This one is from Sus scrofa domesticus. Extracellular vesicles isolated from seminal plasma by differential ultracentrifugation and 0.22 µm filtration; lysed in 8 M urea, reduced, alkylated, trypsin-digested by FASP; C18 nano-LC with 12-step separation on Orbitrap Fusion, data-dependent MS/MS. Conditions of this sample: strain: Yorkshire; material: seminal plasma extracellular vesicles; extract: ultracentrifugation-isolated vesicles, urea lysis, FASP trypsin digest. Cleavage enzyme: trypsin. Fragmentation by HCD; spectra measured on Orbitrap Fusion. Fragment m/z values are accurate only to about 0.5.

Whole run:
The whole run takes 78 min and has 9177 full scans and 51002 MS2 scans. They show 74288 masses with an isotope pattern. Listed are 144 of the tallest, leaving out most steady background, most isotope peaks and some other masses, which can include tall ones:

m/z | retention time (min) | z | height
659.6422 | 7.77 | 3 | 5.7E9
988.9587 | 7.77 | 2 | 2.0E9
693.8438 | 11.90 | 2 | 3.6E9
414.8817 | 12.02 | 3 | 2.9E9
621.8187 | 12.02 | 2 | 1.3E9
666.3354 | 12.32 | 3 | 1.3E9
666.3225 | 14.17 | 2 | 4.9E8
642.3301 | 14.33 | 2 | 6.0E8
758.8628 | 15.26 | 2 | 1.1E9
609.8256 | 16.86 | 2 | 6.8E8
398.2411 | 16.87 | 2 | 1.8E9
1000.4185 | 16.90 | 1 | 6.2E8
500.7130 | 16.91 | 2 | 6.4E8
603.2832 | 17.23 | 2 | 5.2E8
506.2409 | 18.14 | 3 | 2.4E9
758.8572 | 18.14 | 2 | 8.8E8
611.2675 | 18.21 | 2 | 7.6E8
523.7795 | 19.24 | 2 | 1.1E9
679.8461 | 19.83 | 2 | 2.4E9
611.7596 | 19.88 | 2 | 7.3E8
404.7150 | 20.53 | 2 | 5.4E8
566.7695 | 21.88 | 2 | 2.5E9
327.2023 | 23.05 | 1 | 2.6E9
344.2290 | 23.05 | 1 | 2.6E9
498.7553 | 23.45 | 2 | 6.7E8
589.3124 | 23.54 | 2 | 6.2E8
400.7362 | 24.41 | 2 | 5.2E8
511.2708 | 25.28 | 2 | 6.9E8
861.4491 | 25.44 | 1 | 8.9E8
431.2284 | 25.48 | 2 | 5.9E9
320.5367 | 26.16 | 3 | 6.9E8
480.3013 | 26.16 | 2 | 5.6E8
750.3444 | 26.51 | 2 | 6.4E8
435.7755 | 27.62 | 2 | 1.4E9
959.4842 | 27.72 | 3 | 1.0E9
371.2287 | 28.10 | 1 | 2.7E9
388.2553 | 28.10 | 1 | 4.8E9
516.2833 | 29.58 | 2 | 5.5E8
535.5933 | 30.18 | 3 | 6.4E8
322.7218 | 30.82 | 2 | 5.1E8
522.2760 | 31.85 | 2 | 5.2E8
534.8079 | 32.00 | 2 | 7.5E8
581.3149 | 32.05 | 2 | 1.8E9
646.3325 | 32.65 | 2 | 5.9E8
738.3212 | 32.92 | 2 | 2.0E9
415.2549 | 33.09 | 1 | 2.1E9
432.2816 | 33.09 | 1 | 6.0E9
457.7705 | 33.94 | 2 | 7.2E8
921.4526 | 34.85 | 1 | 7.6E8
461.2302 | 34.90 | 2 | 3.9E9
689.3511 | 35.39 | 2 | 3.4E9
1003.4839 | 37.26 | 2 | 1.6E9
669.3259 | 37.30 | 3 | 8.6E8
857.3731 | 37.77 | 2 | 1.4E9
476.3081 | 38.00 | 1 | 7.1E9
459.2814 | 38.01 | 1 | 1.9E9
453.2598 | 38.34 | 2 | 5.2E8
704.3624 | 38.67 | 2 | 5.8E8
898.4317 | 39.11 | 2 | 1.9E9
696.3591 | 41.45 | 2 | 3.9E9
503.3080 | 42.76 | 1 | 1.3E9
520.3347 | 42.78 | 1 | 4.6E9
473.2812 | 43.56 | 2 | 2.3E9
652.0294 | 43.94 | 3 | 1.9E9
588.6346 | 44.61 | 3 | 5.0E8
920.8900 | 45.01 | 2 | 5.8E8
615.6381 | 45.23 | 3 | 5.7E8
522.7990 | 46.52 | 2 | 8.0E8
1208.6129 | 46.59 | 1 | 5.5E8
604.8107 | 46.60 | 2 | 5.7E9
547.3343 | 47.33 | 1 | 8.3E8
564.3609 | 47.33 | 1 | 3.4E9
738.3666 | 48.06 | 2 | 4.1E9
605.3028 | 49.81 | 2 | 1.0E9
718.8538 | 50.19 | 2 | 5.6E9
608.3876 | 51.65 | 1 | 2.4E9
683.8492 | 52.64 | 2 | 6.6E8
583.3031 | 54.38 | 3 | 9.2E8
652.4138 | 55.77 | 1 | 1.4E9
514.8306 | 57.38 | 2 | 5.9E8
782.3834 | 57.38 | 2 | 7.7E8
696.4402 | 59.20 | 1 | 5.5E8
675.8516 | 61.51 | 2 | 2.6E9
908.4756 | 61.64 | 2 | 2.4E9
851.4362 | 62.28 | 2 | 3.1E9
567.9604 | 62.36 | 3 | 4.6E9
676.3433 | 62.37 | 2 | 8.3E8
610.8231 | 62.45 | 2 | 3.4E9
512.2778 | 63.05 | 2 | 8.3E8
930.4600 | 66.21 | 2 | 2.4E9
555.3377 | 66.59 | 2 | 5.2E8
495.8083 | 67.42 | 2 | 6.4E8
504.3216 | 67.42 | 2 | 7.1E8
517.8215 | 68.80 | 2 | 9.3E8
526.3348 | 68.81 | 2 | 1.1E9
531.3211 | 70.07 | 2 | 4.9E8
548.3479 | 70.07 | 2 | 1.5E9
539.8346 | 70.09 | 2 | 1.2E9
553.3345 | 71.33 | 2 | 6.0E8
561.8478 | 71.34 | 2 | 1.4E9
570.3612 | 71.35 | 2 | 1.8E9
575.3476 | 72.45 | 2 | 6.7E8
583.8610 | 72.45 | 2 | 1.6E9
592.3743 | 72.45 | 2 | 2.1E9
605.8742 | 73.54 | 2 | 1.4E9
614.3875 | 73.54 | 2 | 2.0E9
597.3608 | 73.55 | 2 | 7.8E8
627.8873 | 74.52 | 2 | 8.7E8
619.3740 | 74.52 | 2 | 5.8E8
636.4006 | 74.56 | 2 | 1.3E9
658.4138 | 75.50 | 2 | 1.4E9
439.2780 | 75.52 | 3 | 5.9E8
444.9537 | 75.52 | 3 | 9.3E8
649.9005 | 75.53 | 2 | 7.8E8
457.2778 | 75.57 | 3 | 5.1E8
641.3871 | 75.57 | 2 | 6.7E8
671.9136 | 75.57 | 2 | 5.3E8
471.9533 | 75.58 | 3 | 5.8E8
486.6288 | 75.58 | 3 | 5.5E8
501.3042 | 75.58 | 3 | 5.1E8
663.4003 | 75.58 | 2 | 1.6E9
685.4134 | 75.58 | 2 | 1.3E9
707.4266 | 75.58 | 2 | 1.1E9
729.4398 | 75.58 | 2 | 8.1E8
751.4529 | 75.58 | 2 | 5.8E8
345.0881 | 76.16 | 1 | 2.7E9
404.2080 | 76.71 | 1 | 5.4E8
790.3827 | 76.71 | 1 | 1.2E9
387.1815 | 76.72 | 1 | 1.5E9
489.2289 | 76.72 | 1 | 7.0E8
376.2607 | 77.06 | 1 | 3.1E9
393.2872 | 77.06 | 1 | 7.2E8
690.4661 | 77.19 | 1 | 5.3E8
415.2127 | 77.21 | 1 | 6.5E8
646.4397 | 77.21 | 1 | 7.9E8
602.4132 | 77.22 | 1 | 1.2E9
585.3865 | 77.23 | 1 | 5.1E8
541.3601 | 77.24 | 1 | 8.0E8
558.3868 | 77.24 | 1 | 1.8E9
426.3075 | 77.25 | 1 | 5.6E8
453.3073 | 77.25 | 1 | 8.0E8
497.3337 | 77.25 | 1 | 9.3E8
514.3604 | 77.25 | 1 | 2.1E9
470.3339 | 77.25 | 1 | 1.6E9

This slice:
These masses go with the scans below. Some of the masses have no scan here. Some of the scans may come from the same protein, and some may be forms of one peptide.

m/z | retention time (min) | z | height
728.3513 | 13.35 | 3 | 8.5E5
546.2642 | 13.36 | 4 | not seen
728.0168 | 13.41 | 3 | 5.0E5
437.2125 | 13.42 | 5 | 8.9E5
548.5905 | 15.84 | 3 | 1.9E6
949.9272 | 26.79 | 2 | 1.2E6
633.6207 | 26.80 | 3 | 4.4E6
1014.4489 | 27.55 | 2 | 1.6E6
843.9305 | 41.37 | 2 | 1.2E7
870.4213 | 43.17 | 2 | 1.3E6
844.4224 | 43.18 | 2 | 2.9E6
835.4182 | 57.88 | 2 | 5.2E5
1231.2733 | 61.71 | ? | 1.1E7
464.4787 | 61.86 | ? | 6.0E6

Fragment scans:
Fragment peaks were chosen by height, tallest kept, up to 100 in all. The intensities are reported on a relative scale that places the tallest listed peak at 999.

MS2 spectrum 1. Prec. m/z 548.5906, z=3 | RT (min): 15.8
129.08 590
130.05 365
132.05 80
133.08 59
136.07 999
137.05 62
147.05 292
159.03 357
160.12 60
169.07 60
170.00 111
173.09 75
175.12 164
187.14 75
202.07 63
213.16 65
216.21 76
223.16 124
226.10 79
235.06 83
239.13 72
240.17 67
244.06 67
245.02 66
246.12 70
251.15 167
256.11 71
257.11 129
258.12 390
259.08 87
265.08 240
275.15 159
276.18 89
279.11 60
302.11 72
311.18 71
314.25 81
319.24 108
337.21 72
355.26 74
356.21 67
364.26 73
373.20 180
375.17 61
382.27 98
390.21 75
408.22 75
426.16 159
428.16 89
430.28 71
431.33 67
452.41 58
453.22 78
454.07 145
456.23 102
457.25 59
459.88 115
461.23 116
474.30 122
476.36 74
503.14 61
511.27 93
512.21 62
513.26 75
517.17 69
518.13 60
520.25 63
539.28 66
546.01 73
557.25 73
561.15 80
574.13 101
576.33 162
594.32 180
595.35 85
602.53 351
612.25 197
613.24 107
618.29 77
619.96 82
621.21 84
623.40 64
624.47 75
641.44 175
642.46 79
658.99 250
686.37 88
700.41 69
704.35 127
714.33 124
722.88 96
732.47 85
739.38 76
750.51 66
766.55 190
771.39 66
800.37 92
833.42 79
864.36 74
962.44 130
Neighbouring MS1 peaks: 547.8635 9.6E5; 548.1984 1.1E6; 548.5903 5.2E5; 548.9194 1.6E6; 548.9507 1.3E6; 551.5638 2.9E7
Fragment annotation: y1 +R (175.12) | y3 +PT (373.20) | y4 +T (474.30) | y5 +M[Oxidation] (621.21) | y7 +NE (864.36) | b2 +HL (251.15) | b3 +M (382.27) | b4 +E (511.27) | b5 +T (612.25) | y2-H2O (258.12) | y4-H2O (456.23) | b5-H2O (594.32) | a2 (223.16) | b5-H2O M+1 (595.35)
Peptide: HLMETPANEM[Oxidation]TPTR, very strong
From: Cytosol aminopeptidase (LAP3, P28839)

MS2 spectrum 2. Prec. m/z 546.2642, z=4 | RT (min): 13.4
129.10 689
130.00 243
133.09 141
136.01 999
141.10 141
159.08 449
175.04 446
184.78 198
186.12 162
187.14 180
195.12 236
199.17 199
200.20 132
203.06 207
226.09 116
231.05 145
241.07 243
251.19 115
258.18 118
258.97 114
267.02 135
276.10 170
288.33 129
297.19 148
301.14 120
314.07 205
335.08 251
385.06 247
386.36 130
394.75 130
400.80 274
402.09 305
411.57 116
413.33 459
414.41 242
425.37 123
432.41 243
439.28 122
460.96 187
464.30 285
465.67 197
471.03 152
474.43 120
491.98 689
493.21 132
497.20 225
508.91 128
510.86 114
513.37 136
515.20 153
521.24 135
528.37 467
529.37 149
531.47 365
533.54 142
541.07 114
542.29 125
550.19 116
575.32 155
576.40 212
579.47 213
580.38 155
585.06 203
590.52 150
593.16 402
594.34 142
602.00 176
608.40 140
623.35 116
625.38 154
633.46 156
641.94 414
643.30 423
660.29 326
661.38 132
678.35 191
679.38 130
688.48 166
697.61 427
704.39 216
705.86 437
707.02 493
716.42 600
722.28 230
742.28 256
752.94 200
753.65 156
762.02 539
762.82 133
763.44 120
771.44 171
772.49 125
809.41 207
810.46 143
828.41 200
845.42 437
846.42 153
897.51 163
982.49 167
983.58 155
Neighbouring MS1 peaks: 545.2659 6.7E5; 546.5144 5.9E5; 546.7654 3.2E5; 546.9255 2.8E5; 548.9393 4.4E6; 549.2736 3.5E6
Fragment annotation: y1 +R (175.04) | y2 +I (288.33) | y3 +N (402.09) | y4 +E (531.47) | y6 +GK (716.42) | y7 +E (845.42) | y8 +H (982.49) | y8 2+ (491.98) | y10 2+ +NW (641.94) | b2 +KG (186.12) | b3 2+ +A (129.10) | b4 +G (314.07) | b5 +V (413.33) | b6 +D (528.37) | b7 +D (643.30) | b8 +Q (771.44) | b8 2+ (386.36) | imm(W) (159.08) | b6 M+1 (529.37) | y7 M+1 (846.42)
Peptide: KGAGVDDQENWHEGKENIR, very strong
From: Cytosol aminopeptidase (LAP3, P28839)

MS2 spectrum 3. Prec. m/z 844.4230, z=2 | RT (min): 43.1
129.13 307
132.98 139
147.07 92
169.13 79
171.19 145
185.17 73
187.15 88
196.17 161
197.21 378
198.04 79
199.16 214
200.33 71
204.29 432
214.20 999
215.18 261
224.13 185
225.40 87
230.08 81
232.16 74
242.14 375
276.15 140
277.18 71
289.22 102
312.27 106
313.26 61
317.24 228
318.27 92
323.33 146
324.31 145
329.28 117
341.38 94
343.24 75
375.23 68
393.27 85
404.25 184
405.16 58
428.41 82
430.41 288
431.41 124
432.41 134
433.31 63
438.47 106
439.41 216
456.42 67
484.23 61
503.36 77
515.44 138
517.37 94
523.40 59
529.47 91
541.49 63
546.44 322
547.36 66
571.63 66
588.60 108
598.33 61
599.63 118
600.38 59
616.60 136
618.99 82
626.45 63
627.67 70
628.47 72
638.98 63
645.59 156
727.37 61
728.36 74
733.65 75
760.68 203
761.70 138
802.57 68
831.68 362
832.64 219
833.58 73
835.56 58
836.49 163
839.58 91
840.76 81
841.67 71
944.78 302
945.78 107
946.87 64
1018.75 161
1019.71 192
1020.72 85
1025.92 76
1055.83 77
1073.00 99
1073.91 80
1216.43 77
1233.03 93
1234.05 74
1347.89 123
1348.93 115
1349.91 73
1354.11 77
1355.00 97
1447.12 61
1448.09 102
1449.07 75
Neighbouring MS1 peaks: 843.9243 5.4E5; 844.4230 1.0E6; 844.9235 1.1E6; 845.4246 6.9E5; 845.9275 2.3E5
Fragment annotation: y1 +K (147.07) | y2 +G (204.29) | y3 +I (317.24) | y5 +N[Deamidated]N (546.44) | y6 +V (645.59) | y7 +D (760.68) | y8 +A (831.68) | y9 +L (944.78) | y12 +DC[Carbamidomethyl]Q (1347.89) | b2 +QI (242.14) | b3 +V (341.38) | b4 +D (456.42) | b5 +C[Carbamidomethyl] (616.60) | y1-H2O (129.13) | y5-NH3 (529.47) | y6-H2O (627.67) | y6-NH3 (628.47) | y10-NH3 (1055.83) | b2-H2O (224.13) | b2-NH3 (225.40) | b3-H2O (323.33) | b4-H2O (438.47) | b4-NH3 (439.41) | b5-H2O (598.33) | b6-NH3 (727.37) | b7-H2O (839.58) | a2 (214.20) | a4 (428.41) | a5 (588.60) | parent-H2O 2+ (835.56) | y5 M+1 (547.36) | y8 M+1 (832.64) | y9 M+1 (945.78) | y12 M+1 (1348.93)
Peptide: QIVDC[Carbamidomethyl]QLADVN[Deamidated]NIGK, weak or QIVDC[Carbamidomethyl]QLADVNN[Deamidated]IGK, weak
From: Cytosol aminopeptidase (LAP3, P28839)

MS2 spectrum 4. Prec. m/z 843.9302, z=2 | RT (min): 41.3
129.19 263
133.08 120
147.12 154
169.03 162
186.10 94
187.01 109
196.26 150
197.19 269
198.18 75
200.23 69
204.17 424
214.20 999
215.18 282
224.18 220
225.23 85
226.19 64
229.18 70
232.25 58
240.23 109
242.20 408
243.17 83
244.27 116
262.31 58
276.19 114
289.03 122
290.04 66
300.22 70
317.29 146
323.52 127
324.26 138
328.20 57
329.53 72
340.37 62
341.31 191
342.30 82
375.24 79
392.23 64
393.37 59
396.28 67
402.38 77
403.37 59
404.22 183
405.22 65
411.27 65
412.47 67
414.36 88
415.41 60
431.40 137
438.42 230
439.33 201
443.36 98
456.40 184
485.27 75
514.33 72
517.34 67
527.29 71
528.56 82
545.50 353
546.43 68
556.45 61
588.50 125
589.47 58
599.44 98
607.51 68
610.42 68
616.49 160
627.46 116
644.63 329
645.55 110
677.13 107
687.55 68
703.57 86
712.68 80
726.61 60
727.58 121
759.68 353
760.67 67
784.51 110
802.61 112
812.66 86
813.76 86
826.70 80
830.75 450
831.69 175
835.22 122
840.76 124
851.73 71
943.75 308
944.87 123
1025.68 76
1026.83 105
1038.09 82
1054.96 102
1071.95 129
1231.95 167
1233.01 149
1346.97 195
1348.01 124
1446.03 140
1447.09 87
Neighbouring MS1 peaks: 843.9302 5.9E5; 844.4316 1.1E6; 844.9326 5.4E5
Fragment annotation: y1 +K (147.12) | y2 +G (204.17) | y3 +I (317.29) | y4 +N (431.40) | y5 +N (545.50) | y6 +V (644.63) | y7 +D (759.68) | y8 +A (830.75) | y9 +L (943.75) | y10 +Q (1071.95) | y11 +C[Carbamidomethyl] (1231.95) | y12 +D (1346.97) | y13 +V (1446.03) | b2 +QI (242.20) | b3 +V (341.31) | b4 +D (456.40) | b5 +C[Carbamidomethyl] (616.49) | y4-NH3 (414.36) | y5-NH3 (528.56) | y6-NH3 (627.46) | y8-H2O (812.66) | b3-H2O (323.52) | b3-NH3 (324.26) | b4-H2O (438.42) | b5-NH3 (599.44) | b6-H2O (726.61) | b6-NH3 (727.58) | b9-H2O (1025.68) | a2 (214.20) | a5 (588.50) | parent-H2O 2+ (835.22) | y5 M+1 (546.43) | y6 M+1 (645.55) | y7 M+1 (760.67) | y8 M+1 (831.69) | y9 M+1 (944.87) | y11 M+1 (1233.01) | y12 M+1 (1348.01) | y13 M+1 (1447.09)
Peptide: QIVDC[Carbamidomethyl]QLADVNNIGK, very strong
From: Cytosol aminopeptidase (LAP3, P28839)

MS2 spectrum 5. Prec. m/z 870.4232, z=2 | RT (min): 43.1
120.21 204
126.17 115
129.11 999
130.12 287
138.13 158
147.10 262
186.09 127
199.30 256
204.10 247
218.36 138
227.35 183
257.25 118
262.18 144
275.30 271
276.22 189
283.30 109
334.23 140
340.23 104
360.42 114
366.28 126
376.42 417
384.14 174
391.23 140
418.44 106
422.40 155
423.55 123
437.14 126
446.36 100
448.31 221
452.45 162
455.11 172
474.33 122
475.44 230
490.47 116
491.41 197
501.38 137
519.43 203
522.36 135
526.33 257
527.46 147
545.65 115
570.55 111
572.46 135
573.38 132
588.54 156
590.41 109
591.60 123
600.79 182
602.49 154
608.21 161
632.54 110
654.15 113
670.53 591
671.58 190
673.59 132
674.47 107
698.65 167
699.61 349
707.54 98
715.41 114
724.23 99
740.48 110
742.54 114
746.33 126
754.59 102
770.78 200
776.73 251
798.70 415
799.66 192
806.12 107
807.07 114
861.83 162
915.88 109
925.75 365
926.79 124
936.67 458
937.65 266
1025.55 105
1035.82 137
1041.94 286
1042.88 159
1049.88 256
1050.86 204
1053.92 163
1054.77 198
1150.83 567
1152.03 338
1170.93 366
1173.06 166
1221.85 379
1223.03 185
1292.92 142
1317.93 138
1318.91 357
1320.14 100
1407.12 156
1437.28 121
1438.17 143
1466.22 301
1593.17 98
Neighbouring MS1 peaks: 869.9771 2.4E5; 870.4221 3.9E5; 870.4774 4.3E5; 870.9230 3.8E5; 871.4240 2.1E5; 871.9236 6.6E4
Fragment annotation: y2 +AK (218.36) | y4 +SA (376.42) | y5 +V (475.44) | y6 +I (588.54) | y8 +ST (776.73) | y9 +C[Carbamidomethyl] (936.67) | y10 +I (1049.88) | y11 +T (1150.83) | y12 +A (1221.85) | y13 +A (1292.92) | b3 +ADM[Oxidation] (334.23) | b4 +G (391.23) | b5 +G (448.31) | b6 +A (519.43) | b7 +A (590.41) | y6-H2O (570.55) | b6-H2O (501.38) | b7-H2O (572.46) | a6 (491.41) | parent-H2O 2+ (861.83) | y9 M+1 (937.65) | y10 M+1 (1050.86) | y11 M+1 (1152.03) | y12 M+1 (1223.03)
Peptide: ADM[Oxidation]GGAATIC[Carbamidomethyl]STIVSAAK, very strong
From: Cytosol aminopeptidase (LAP3, P28839)

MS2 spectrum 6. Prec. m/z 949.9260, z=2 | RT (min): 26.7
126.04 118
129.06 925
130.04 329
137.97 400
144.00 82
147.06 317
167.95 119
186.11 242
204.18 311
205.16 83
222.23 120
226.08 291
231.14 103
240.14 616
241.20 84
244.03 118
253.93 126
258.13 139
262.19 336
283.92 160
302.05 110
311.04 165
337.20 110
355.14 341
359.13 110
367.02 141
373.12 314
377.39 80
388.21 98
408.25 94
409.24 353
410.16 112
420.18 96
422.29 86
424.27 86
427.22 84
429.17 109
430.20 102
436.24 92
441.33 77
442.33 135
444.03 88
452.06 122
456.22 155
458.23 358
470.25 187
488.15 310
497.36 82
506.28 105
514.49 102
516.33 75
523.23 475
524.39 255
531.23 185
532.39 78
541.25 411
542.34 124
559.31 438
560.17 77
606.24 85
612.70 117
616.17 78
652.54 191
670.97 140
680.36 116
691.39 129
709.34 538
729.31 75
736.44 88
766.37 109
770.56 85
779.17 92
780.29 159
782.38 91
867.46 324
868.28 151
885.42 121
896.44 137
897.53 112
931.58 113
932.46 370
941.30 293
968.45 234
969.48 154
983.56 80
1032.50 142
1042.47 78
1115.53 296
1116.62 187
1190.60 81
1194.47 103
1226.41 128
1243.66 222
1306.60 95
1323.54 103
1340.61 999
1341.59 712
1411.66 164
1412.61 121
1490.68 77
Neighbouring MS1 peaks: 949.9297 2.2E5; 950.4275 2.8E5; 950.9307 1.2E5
Fragment annotation: y1 +K (147.06) | y2 +D (262.19) | y3 +F (409.24) | y4 +N (523.23) | y6 +GE (709.34) | y7 +A (780.29) | y8 +S (867.46) | y9 +T (968.45) | y10 +F (1115.53) | y11 +Q (1243.66) | y12 +P (1340.61) | y12 2+ (670.97) | y13 +A (1411.66) | b2 +KE (258.13) | b3 +D (373.12) | b4 +D (488.15) | b5 +A (559.31) | b8 +PQF (931.58) | b9 +T (1032.50) | b11 +SA (1190.60) | b14 +GEN (1490.68) | y1-H2O (129.06) | y4-NH3 (506.28) | b2-H2O (240.14) | b3-H2O (355.14) | b4-H2O (470.25) | b5-H2O (541.25) | b7-H2O (766.37) | a5 (531.23) | y3 M+1 (410.16) | b5-H2O M+1 (542.34) | b5 M+1 (560.17) | y8 M+1 (868.28) | y9 M+1 (969.48) | y10 M+1 (1116.62) | y12 M+1 (1341.59) | y13 M+1 (1412.61)
Peptide: KEDDAPQFTSAGENFDK, very strong
From: Cytosol aminopeptidase (LAP3, P28839)

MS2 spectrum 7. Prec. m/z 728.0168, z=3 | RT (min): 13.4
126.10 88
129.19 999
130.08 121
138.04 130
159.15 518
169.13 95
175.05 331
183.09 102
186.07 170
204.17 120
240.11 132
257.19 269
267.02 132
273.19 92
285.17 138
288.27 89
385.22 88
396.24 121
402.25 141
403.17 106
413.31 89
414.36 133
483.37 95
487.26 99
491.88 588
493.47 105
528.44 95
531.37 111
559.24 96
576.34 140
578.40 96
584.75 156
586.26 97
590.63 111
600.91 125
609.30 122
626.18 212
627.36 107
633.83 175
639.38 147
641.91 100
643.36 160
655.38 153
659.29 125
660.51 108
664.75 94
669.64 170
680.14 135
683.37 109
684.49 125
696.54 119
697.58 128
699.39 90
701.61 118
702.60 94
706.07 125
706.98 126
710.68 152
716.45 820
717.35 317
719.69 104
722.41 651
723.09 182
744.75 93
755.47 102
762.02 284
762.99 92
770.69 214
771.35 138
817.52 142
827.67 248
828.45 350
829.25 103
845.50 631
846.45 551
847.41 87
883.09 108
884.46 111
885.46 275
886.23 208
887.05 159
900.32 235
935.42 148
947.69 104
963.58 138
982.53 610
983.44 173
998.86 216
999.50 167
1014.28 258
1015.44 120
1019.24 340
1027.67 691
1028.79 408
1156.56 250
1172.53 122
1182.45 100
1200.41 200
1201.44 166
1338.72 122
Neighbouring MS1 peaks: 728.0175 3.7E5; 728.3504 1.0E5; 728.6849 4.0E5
Same neutral mass as scan 2, at another charge and at about the same time. Recurring here: scan 2's y2, y3, y4, y6, y7, y8, y8 2+ and y10 2+.
Fragment annotation: y1 +R (175.05) | y2 +I (288.27) | y3 +N (402.25) | y4 +E (531.37) | y5 +K (659.29) | y6 +G (716.45) | y7 +E (845.50) | y8 +H (982.53) | y8 2+ (491.88) | y10 2+ +NW (641.91) | y14 2+ (885.46) | y15 2+ +V (935.42) | y16 2+ +G (963.58) | y18 2+ +GA (1027.67) | b2 +KG (186.07) | b3 +A (257.19) | b3 2+ (129.19) | b5 +GV (413.31) | b7 +DD (643.36) | b8 +Q (771.35) | b11 2+ +ENW (600.91) | y6-NH3 (699.39) | b2-NH3 (169.13) | b3-NH3 (240.11) | b5-NH3 (396.24) | b15-H2O 2+ (817.52) | parent-H2O 3+ (722.41) | imm(W) (159.15) | y6 M+1 (717.35) | y8 M+1 (983.44)
Peptide: KGAGVDDQENWHEGKENIR, very strong
From: Cytosol aminopeptidase (LAP3, P28839)

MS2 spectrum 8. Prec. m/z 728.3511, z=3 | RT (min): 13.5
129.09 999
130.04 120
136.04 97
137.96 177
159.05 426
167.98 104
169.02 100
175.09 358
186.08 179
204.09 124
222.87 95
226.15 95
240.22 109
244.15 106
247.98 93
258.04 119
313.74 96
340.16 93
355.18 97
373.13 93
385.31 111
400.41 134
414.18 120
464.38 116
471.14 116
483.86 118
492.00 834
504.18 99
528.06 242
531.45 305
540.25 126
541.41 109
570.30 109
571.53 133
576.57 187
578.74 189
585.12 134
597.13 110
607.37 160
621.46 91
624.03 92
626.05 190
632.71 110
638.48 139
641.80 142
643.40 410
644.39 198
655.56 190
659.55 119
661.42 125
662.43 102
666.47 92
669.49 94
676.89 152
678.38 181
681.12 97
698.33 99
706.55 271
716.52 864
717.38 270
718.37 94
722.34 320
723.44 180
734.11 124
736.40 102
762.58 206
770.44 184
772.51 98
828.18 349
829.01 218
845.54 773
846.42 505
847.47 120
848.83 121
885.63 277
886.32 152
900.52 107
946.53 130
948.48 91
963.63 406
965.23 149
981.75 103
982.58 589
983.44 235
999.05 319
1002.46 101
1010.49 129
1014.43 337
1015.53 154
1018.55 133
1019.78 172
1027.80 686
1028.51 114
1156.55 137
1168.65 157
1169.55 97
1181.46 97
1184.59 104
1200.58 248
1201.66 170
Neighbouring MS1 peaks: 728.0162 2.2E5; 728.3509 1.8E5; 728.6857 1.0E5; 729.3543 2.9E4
Fragment annotation: y1 +R (175.09) | y4 +ENI (531.45) | y5 +K (659.55) | y6 +G (716.52) | y7 +E (845.54) | y8 +H (982.58) | y8 2+ (492.00) | y9 +W (1168.65) | y9 2+ (585.12) | y10 2+ +N (641.80) | y11 2+ +E (706.55) | y12 2+ +Q (770.44) | y13 2+ +D (828.18) | y14 2+ +D (885.63) | y16 2+ +GV (963.63) | y17 2+ +A (999.05) | y18 2+ +G (1027.80) | b2 +KG (186.08) | b3 2+ +A (129.09) | b7 (643.40) | b9 +QE (900.52) | b10 +N (1014.43) | b11 +W (1200.58) | b12 2+ +H (669.49) | b13 2+ +E (734.11) | b14 2+ +G (762.58) | b3-NH3 (240.22) | y3-NH3 or a5 (385.31) | parent-H2O 3+ (722.34) | imm(W) (159.05) | b7 M+1 (644.39) | y6 M+1 (717.38) | y7 M+1 (846.42) | y8 M+1 (983.44) | b10 M+1 (1015.53) | y9 M+1 (1169.55) | b11 M+1 (1201.66)
Peptide: KGAGVDDQENWHEGKENIR as its M+1 isotope, very strong
From: Cytosol aminopeptidase (LAP3, P28839)

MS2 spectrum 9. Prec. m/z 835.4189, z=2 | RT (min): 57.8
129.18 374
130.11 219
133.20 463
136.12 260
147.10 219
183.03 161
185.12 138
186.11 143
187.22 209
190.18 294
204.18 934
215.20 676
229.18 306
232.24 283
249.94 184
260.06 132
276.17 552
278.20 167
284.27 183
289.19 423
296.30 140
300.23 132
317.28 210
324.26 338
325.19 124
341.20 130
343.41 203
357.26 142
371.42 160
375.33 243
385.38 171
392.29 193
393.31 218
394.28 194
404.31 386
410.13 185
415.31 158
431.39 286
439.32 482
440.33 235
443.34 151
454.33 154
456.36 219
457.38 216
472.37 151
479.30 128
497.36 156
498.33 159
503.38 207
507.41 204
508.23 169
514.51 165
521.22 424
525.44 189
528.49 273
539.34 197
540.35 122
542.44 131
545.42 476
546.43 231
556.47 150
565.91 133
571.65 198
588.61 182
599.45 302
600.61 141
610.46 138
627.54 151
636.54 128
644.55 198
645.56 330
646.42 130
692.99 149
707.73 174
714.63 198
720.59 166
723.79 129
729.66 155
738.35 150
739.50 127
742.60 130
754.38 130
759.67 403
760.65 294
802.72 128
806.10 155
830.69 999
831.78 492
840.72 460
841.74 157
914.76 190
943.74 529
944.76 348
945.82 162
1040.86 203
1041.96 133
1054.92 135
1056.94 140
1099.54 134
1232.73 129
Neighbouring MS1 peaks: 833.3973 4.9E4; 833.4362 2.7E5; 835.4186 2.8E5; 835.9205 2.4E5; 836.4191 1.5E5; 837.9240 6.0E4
Against scan 4, this peptide measures about 17.02 Da lighter. The peaks in common include that scan's y2, y3, y4, y5, y6, y7, y8 and y9. Shifted by that mass: scan 4's b3 to 324.26, b4 to 439.32, b5 to 599.45.
Fragment annotation: y1 +K (147.10) | y2 +G (204.18) | y3 +I (317.28) | y4 +N (431.39) | y5 +N (545.42) | y6 +V (644.55) | y7 +D (759.67) | y8 +A (830.69) | y9 +L (943.74) | b3 +[Gln->pyro-Glu]-QIV (324.26) | b4 +D (439.32) | b5 +C[Carbamidomethyl] (599.45) | b7 +QL (840.72) | y1-H2O (129.18) | y2-NH3 (187.22) | y6-NH3 (627.54) | a3 (296.30) | y5 M+1 (546.43) | b5 M+1 (600.61) | y8 M+1 (831.78) | b7 M+1 (841.74) | y9 M+1 (944.76)
Peptide: [Gln->pyro-Glu]-QIVDC[Carbamidomethyl]QLADVNNIGK, very strong
From: Cytosol aminopeptidase (LAP3, P28839)

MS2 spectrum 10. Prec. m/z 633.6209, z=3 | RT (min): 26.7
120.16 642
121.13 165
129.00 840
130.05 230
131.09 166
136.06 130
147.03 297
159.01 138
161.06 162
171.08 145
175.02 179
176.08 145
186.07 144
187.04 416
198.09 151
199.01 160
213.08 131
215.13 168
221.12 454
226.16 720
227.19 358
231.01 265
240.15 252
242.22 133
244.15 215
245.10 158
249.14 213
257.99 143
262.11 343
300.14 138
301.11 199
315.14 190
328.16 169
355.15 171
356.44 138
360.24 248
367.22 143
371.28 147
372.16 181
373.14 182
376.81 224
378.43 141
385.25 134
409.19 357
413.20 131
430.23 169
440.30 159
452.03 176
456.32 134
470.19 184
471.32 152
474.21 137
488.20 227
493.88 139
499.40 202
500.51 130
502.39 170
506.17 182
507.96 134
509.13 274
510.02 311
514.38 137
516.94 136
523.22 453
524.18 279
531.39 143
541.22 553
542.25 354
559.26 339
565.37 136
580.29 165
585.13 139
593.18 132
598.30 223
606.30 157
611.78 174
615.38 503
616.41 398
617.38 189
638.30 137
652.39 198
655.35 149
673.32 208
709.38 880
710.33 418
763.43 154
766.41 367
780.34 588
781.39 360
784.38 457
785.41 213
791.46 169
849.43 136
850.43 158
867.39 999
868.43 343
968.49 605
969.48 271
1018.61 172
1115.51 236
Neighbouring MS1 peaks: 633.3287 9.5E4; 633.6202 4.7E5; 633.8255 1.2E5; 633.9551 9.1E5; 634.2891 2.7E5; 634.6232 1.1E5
Same neutral mass as scan 6, in a different charge state and at about the same time. Recurring here: scan 6's y2, y3, y4, y6, y7, y8, y9 and y10.
Fragment annotation: y1 +K (147.03) | y2 +D (262.11) | y3 +F (409.19) | y4 +N (523.22) | y5 +E (652.39) | y6 +G (709.38) | y7 +A (780.34) | y8 +S (867.39) | y9 +T (968.49) | y10 +F (1115.51) | b3 +KED (373.14) | b3 2+ (187.04) | b4 +D (488.20) | b5 +A (559.26) | b7 +PQ (784.38) | b9 2+ +FT (516.94) | y2-H2O (244.15) | y4-NH3 (506.17) | b2-H2O (240.15) | b4-H2O (470.19) | b5-H2O (541.22) | b6-H2O (638.30) | b12-H2O 2+ (615.38) | b3-H2O or y6 2+ (355.15) | imm(F) (120.16) | y6 M+1 (710.33) | y7 M+1 (781.39) | b7 M+1 (785.41) | y8 M+1 (868.43) | y9 M+1 (969.48)
Peptide: KEDDAPQFTSAGENFDK, very strong
From: Cytosol aminopeptidase (LAP3, P28839)

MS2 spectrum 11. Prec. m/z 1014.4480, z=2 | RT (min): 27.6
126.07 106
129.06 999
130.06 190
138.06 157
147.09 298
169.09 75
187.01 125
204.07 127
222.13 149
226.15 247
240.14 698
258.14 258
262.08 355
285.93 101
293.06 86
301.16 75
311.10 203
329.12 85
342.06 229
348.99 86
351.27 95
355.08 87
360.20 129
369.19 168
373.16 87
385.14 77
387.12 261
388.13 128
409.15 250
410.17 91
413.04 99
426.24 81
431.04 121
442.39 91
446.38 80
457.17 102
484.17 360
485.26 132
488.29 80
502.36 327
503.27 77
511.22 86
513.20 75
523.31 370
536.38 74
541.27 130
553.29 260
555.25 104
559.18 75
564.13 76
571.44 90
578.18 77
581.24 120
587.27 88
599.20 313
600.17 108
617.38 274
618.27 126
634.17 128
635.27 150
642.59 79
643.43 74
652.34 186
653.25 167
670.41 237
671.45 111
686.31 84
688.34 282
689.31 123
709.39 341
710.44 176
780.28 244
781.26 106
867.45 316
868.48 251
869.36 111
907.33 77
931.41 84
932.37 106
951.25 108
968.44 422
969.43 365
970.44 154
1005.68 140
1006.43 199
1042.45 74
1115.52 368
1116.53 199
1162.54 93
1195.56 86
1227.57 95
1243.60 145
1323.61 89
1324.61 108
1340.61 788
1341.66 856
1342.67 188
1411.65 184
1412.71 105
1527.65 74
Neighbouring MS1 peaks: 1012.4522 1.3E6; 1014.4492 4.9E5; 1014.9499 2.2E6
Compared with scan 10, this peptide measures about 129.04 Da heavier. Shared peaks include that scan's y3, y4, y5, y6, y7, y8, y9 and y10. Moved by the same mass: that scan's b3 to 502.36 (b4 here), b4 to 617.38 (b5 here), b5 to 688.34 (b6 here).
Fragment annotation: y1 +K (147.09) | y2 +D (262.08) | y3 +F (409.15) | y4 +N (523.31) | y5 +E (652.34) | y6 +G (709.39) | y7 +A (780.28) | y8 +S (867.45) | y9 +T (968.44) | y10 +F (1115.52) | y11 +Q (1243.60) | y12 +P (1340.61) | y13 +A (1411.65) | b2 +EK (258.14) | b3 +E (387.12) | b4 +D (502.36) | b5 +D (617.38) | b6 +A (688.34) | y1-H2O (129.06) | y5-NH3 (635.27) | y12-NH3 (1323.61) | b2-H2O (240.14) | b3-H2O (369.19) | b4-H2O (484.17) | b5-H2O (599.20) | b6-H2O (670.41) | b9-H2O (1042.45) | parent-H2O 2+ (1005.68) | y3 M+1 (410.17) | b4 M+1 (503.27) | b5 M+1 (618.27) | b6-H2O M+1 (671.45) | b6 M+1 (689.31) | y6 M+1 (710.44) | y7 M+1 (781.26) | y10 M+1 (1116.53) | y13 M+1 (1412.71)
Peptide: EKEDDAPQFTSAGENFDK, very strong
From: Cytosol aminopeptidase (LAP3, P28839)

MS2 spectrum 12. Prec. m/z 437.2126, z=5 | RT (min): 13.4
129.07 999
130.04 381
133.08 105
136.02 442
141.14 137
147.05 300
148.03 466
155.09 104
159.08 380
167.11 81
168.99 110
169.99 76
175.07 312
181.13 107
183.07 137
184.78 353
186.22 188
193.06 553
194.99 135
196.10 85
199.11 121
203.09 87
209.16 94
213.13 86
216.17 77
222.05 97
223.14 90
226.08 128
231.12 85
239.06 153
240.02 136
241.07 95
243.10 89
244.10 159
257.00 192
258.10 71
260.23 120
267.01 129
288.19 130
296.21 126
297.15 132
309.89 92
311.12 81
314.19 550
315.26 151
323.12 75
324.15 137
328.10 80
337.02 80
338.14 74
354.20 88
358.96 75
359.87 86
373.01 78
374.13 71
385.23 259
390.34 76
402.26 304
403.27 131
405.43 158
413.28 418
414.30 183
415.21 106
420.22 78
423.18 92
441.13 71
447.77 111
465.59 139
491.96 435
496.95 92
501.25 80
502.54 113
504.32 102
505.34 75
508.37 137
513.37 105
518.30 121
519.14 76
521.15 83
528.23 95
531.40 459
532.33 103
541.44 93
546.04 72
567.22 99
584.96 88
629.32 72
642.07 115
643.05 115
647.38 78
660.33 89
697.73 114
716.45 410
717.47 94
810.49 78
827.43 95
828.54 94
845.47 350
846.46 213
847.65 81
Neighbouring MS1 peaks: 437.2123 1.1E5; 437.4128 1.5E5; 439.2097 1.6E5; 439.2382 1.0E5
The same neutral mass as scan 2, in a different charge state and at about the same time. Recurring here: that scan's y1, y2, y3, y4, y6, y7, y8 2+ and y10 2+.
Fragment annotation: y1 +R (175.07) | y2 +I (288.19) | y3 +N (402.26) | y4 +E (531.40) | y6 +GK (716.45) | y6 2+ (358.96) | y7 +E (845.47) | y8 2+ +H (491.96) | y9 2+ +W (584.96) | y10 2+ +N (642.07) | b2 +KG (186.22) | b3 2+ +A (129.07) | b4 +G (314.19) | b5 +V (413.28) | b6 +D (528.23) | y7-H2O (827.43) | b4-H2O (296.21) | b4-NH3 (297.15) | imm(W) (159.08) | y4 M+1 (532.33) | y6 M+1 (717.47) | y7 M+1 (846.46)
Peptide: KGAGVDDQENWHEGKENIR, very strong
From: Cytosol aminopeptidase (LAP3, P28839)

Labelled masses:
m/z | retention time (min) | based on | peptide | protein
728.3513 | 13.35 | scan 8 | KGAGVDDQENWHEGKENIR as its M+1 isotope | LAP3
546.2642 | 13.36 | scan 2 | KGAGVDDQENWHEGKENIR | LAP3
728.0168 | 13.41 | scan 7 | KGAGVDDQENWHEGKENIR | LAP3
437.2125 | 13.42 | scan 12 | KGAGVDDQENWHEGKENIR | LAP3
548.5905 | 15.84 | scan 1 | HLMETPANEM[Oxidation]TPTR | LAP3
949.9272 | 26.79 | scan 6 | KEDDAPQFTSAGENFDK | LAP3
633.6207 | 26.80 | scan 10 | KEDDAPQFTSAGENFDK | LAP3
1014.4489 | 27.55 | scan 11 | EKEDDAPQFTSAGENFDK | LAP3
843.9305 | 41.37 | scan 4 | QIVDC[Carbamidomethyl]QLADVNNIGK | LAP3
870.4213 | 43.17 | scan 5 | ADM[Oxidation]GGAATIC[Carbamidomethyl]STIVSAAK | LAP3
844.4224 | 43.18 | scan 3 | QIVDC[Carbamidomethyl]QLADVN[Deamidated]NIGK (site uncertain) | LAP3
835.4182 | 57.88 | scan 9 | [Gln->pyro-Glu]-QIVDC[Carbamidomethyl]QLADVNNIGK | LAP3
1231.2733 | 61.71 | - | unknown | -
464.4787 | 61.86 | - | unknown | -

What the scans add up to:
- Scans 1, 2, 3, 4, 5, 6, 7, 8, 9, 10, 11 and 12: 6 peptides of Cytosol aminopeptidase (LAP3, P28839). These scans cover residues 44-61, 104-122, 201-214, 304-321 and 441-455 of its 519 residues.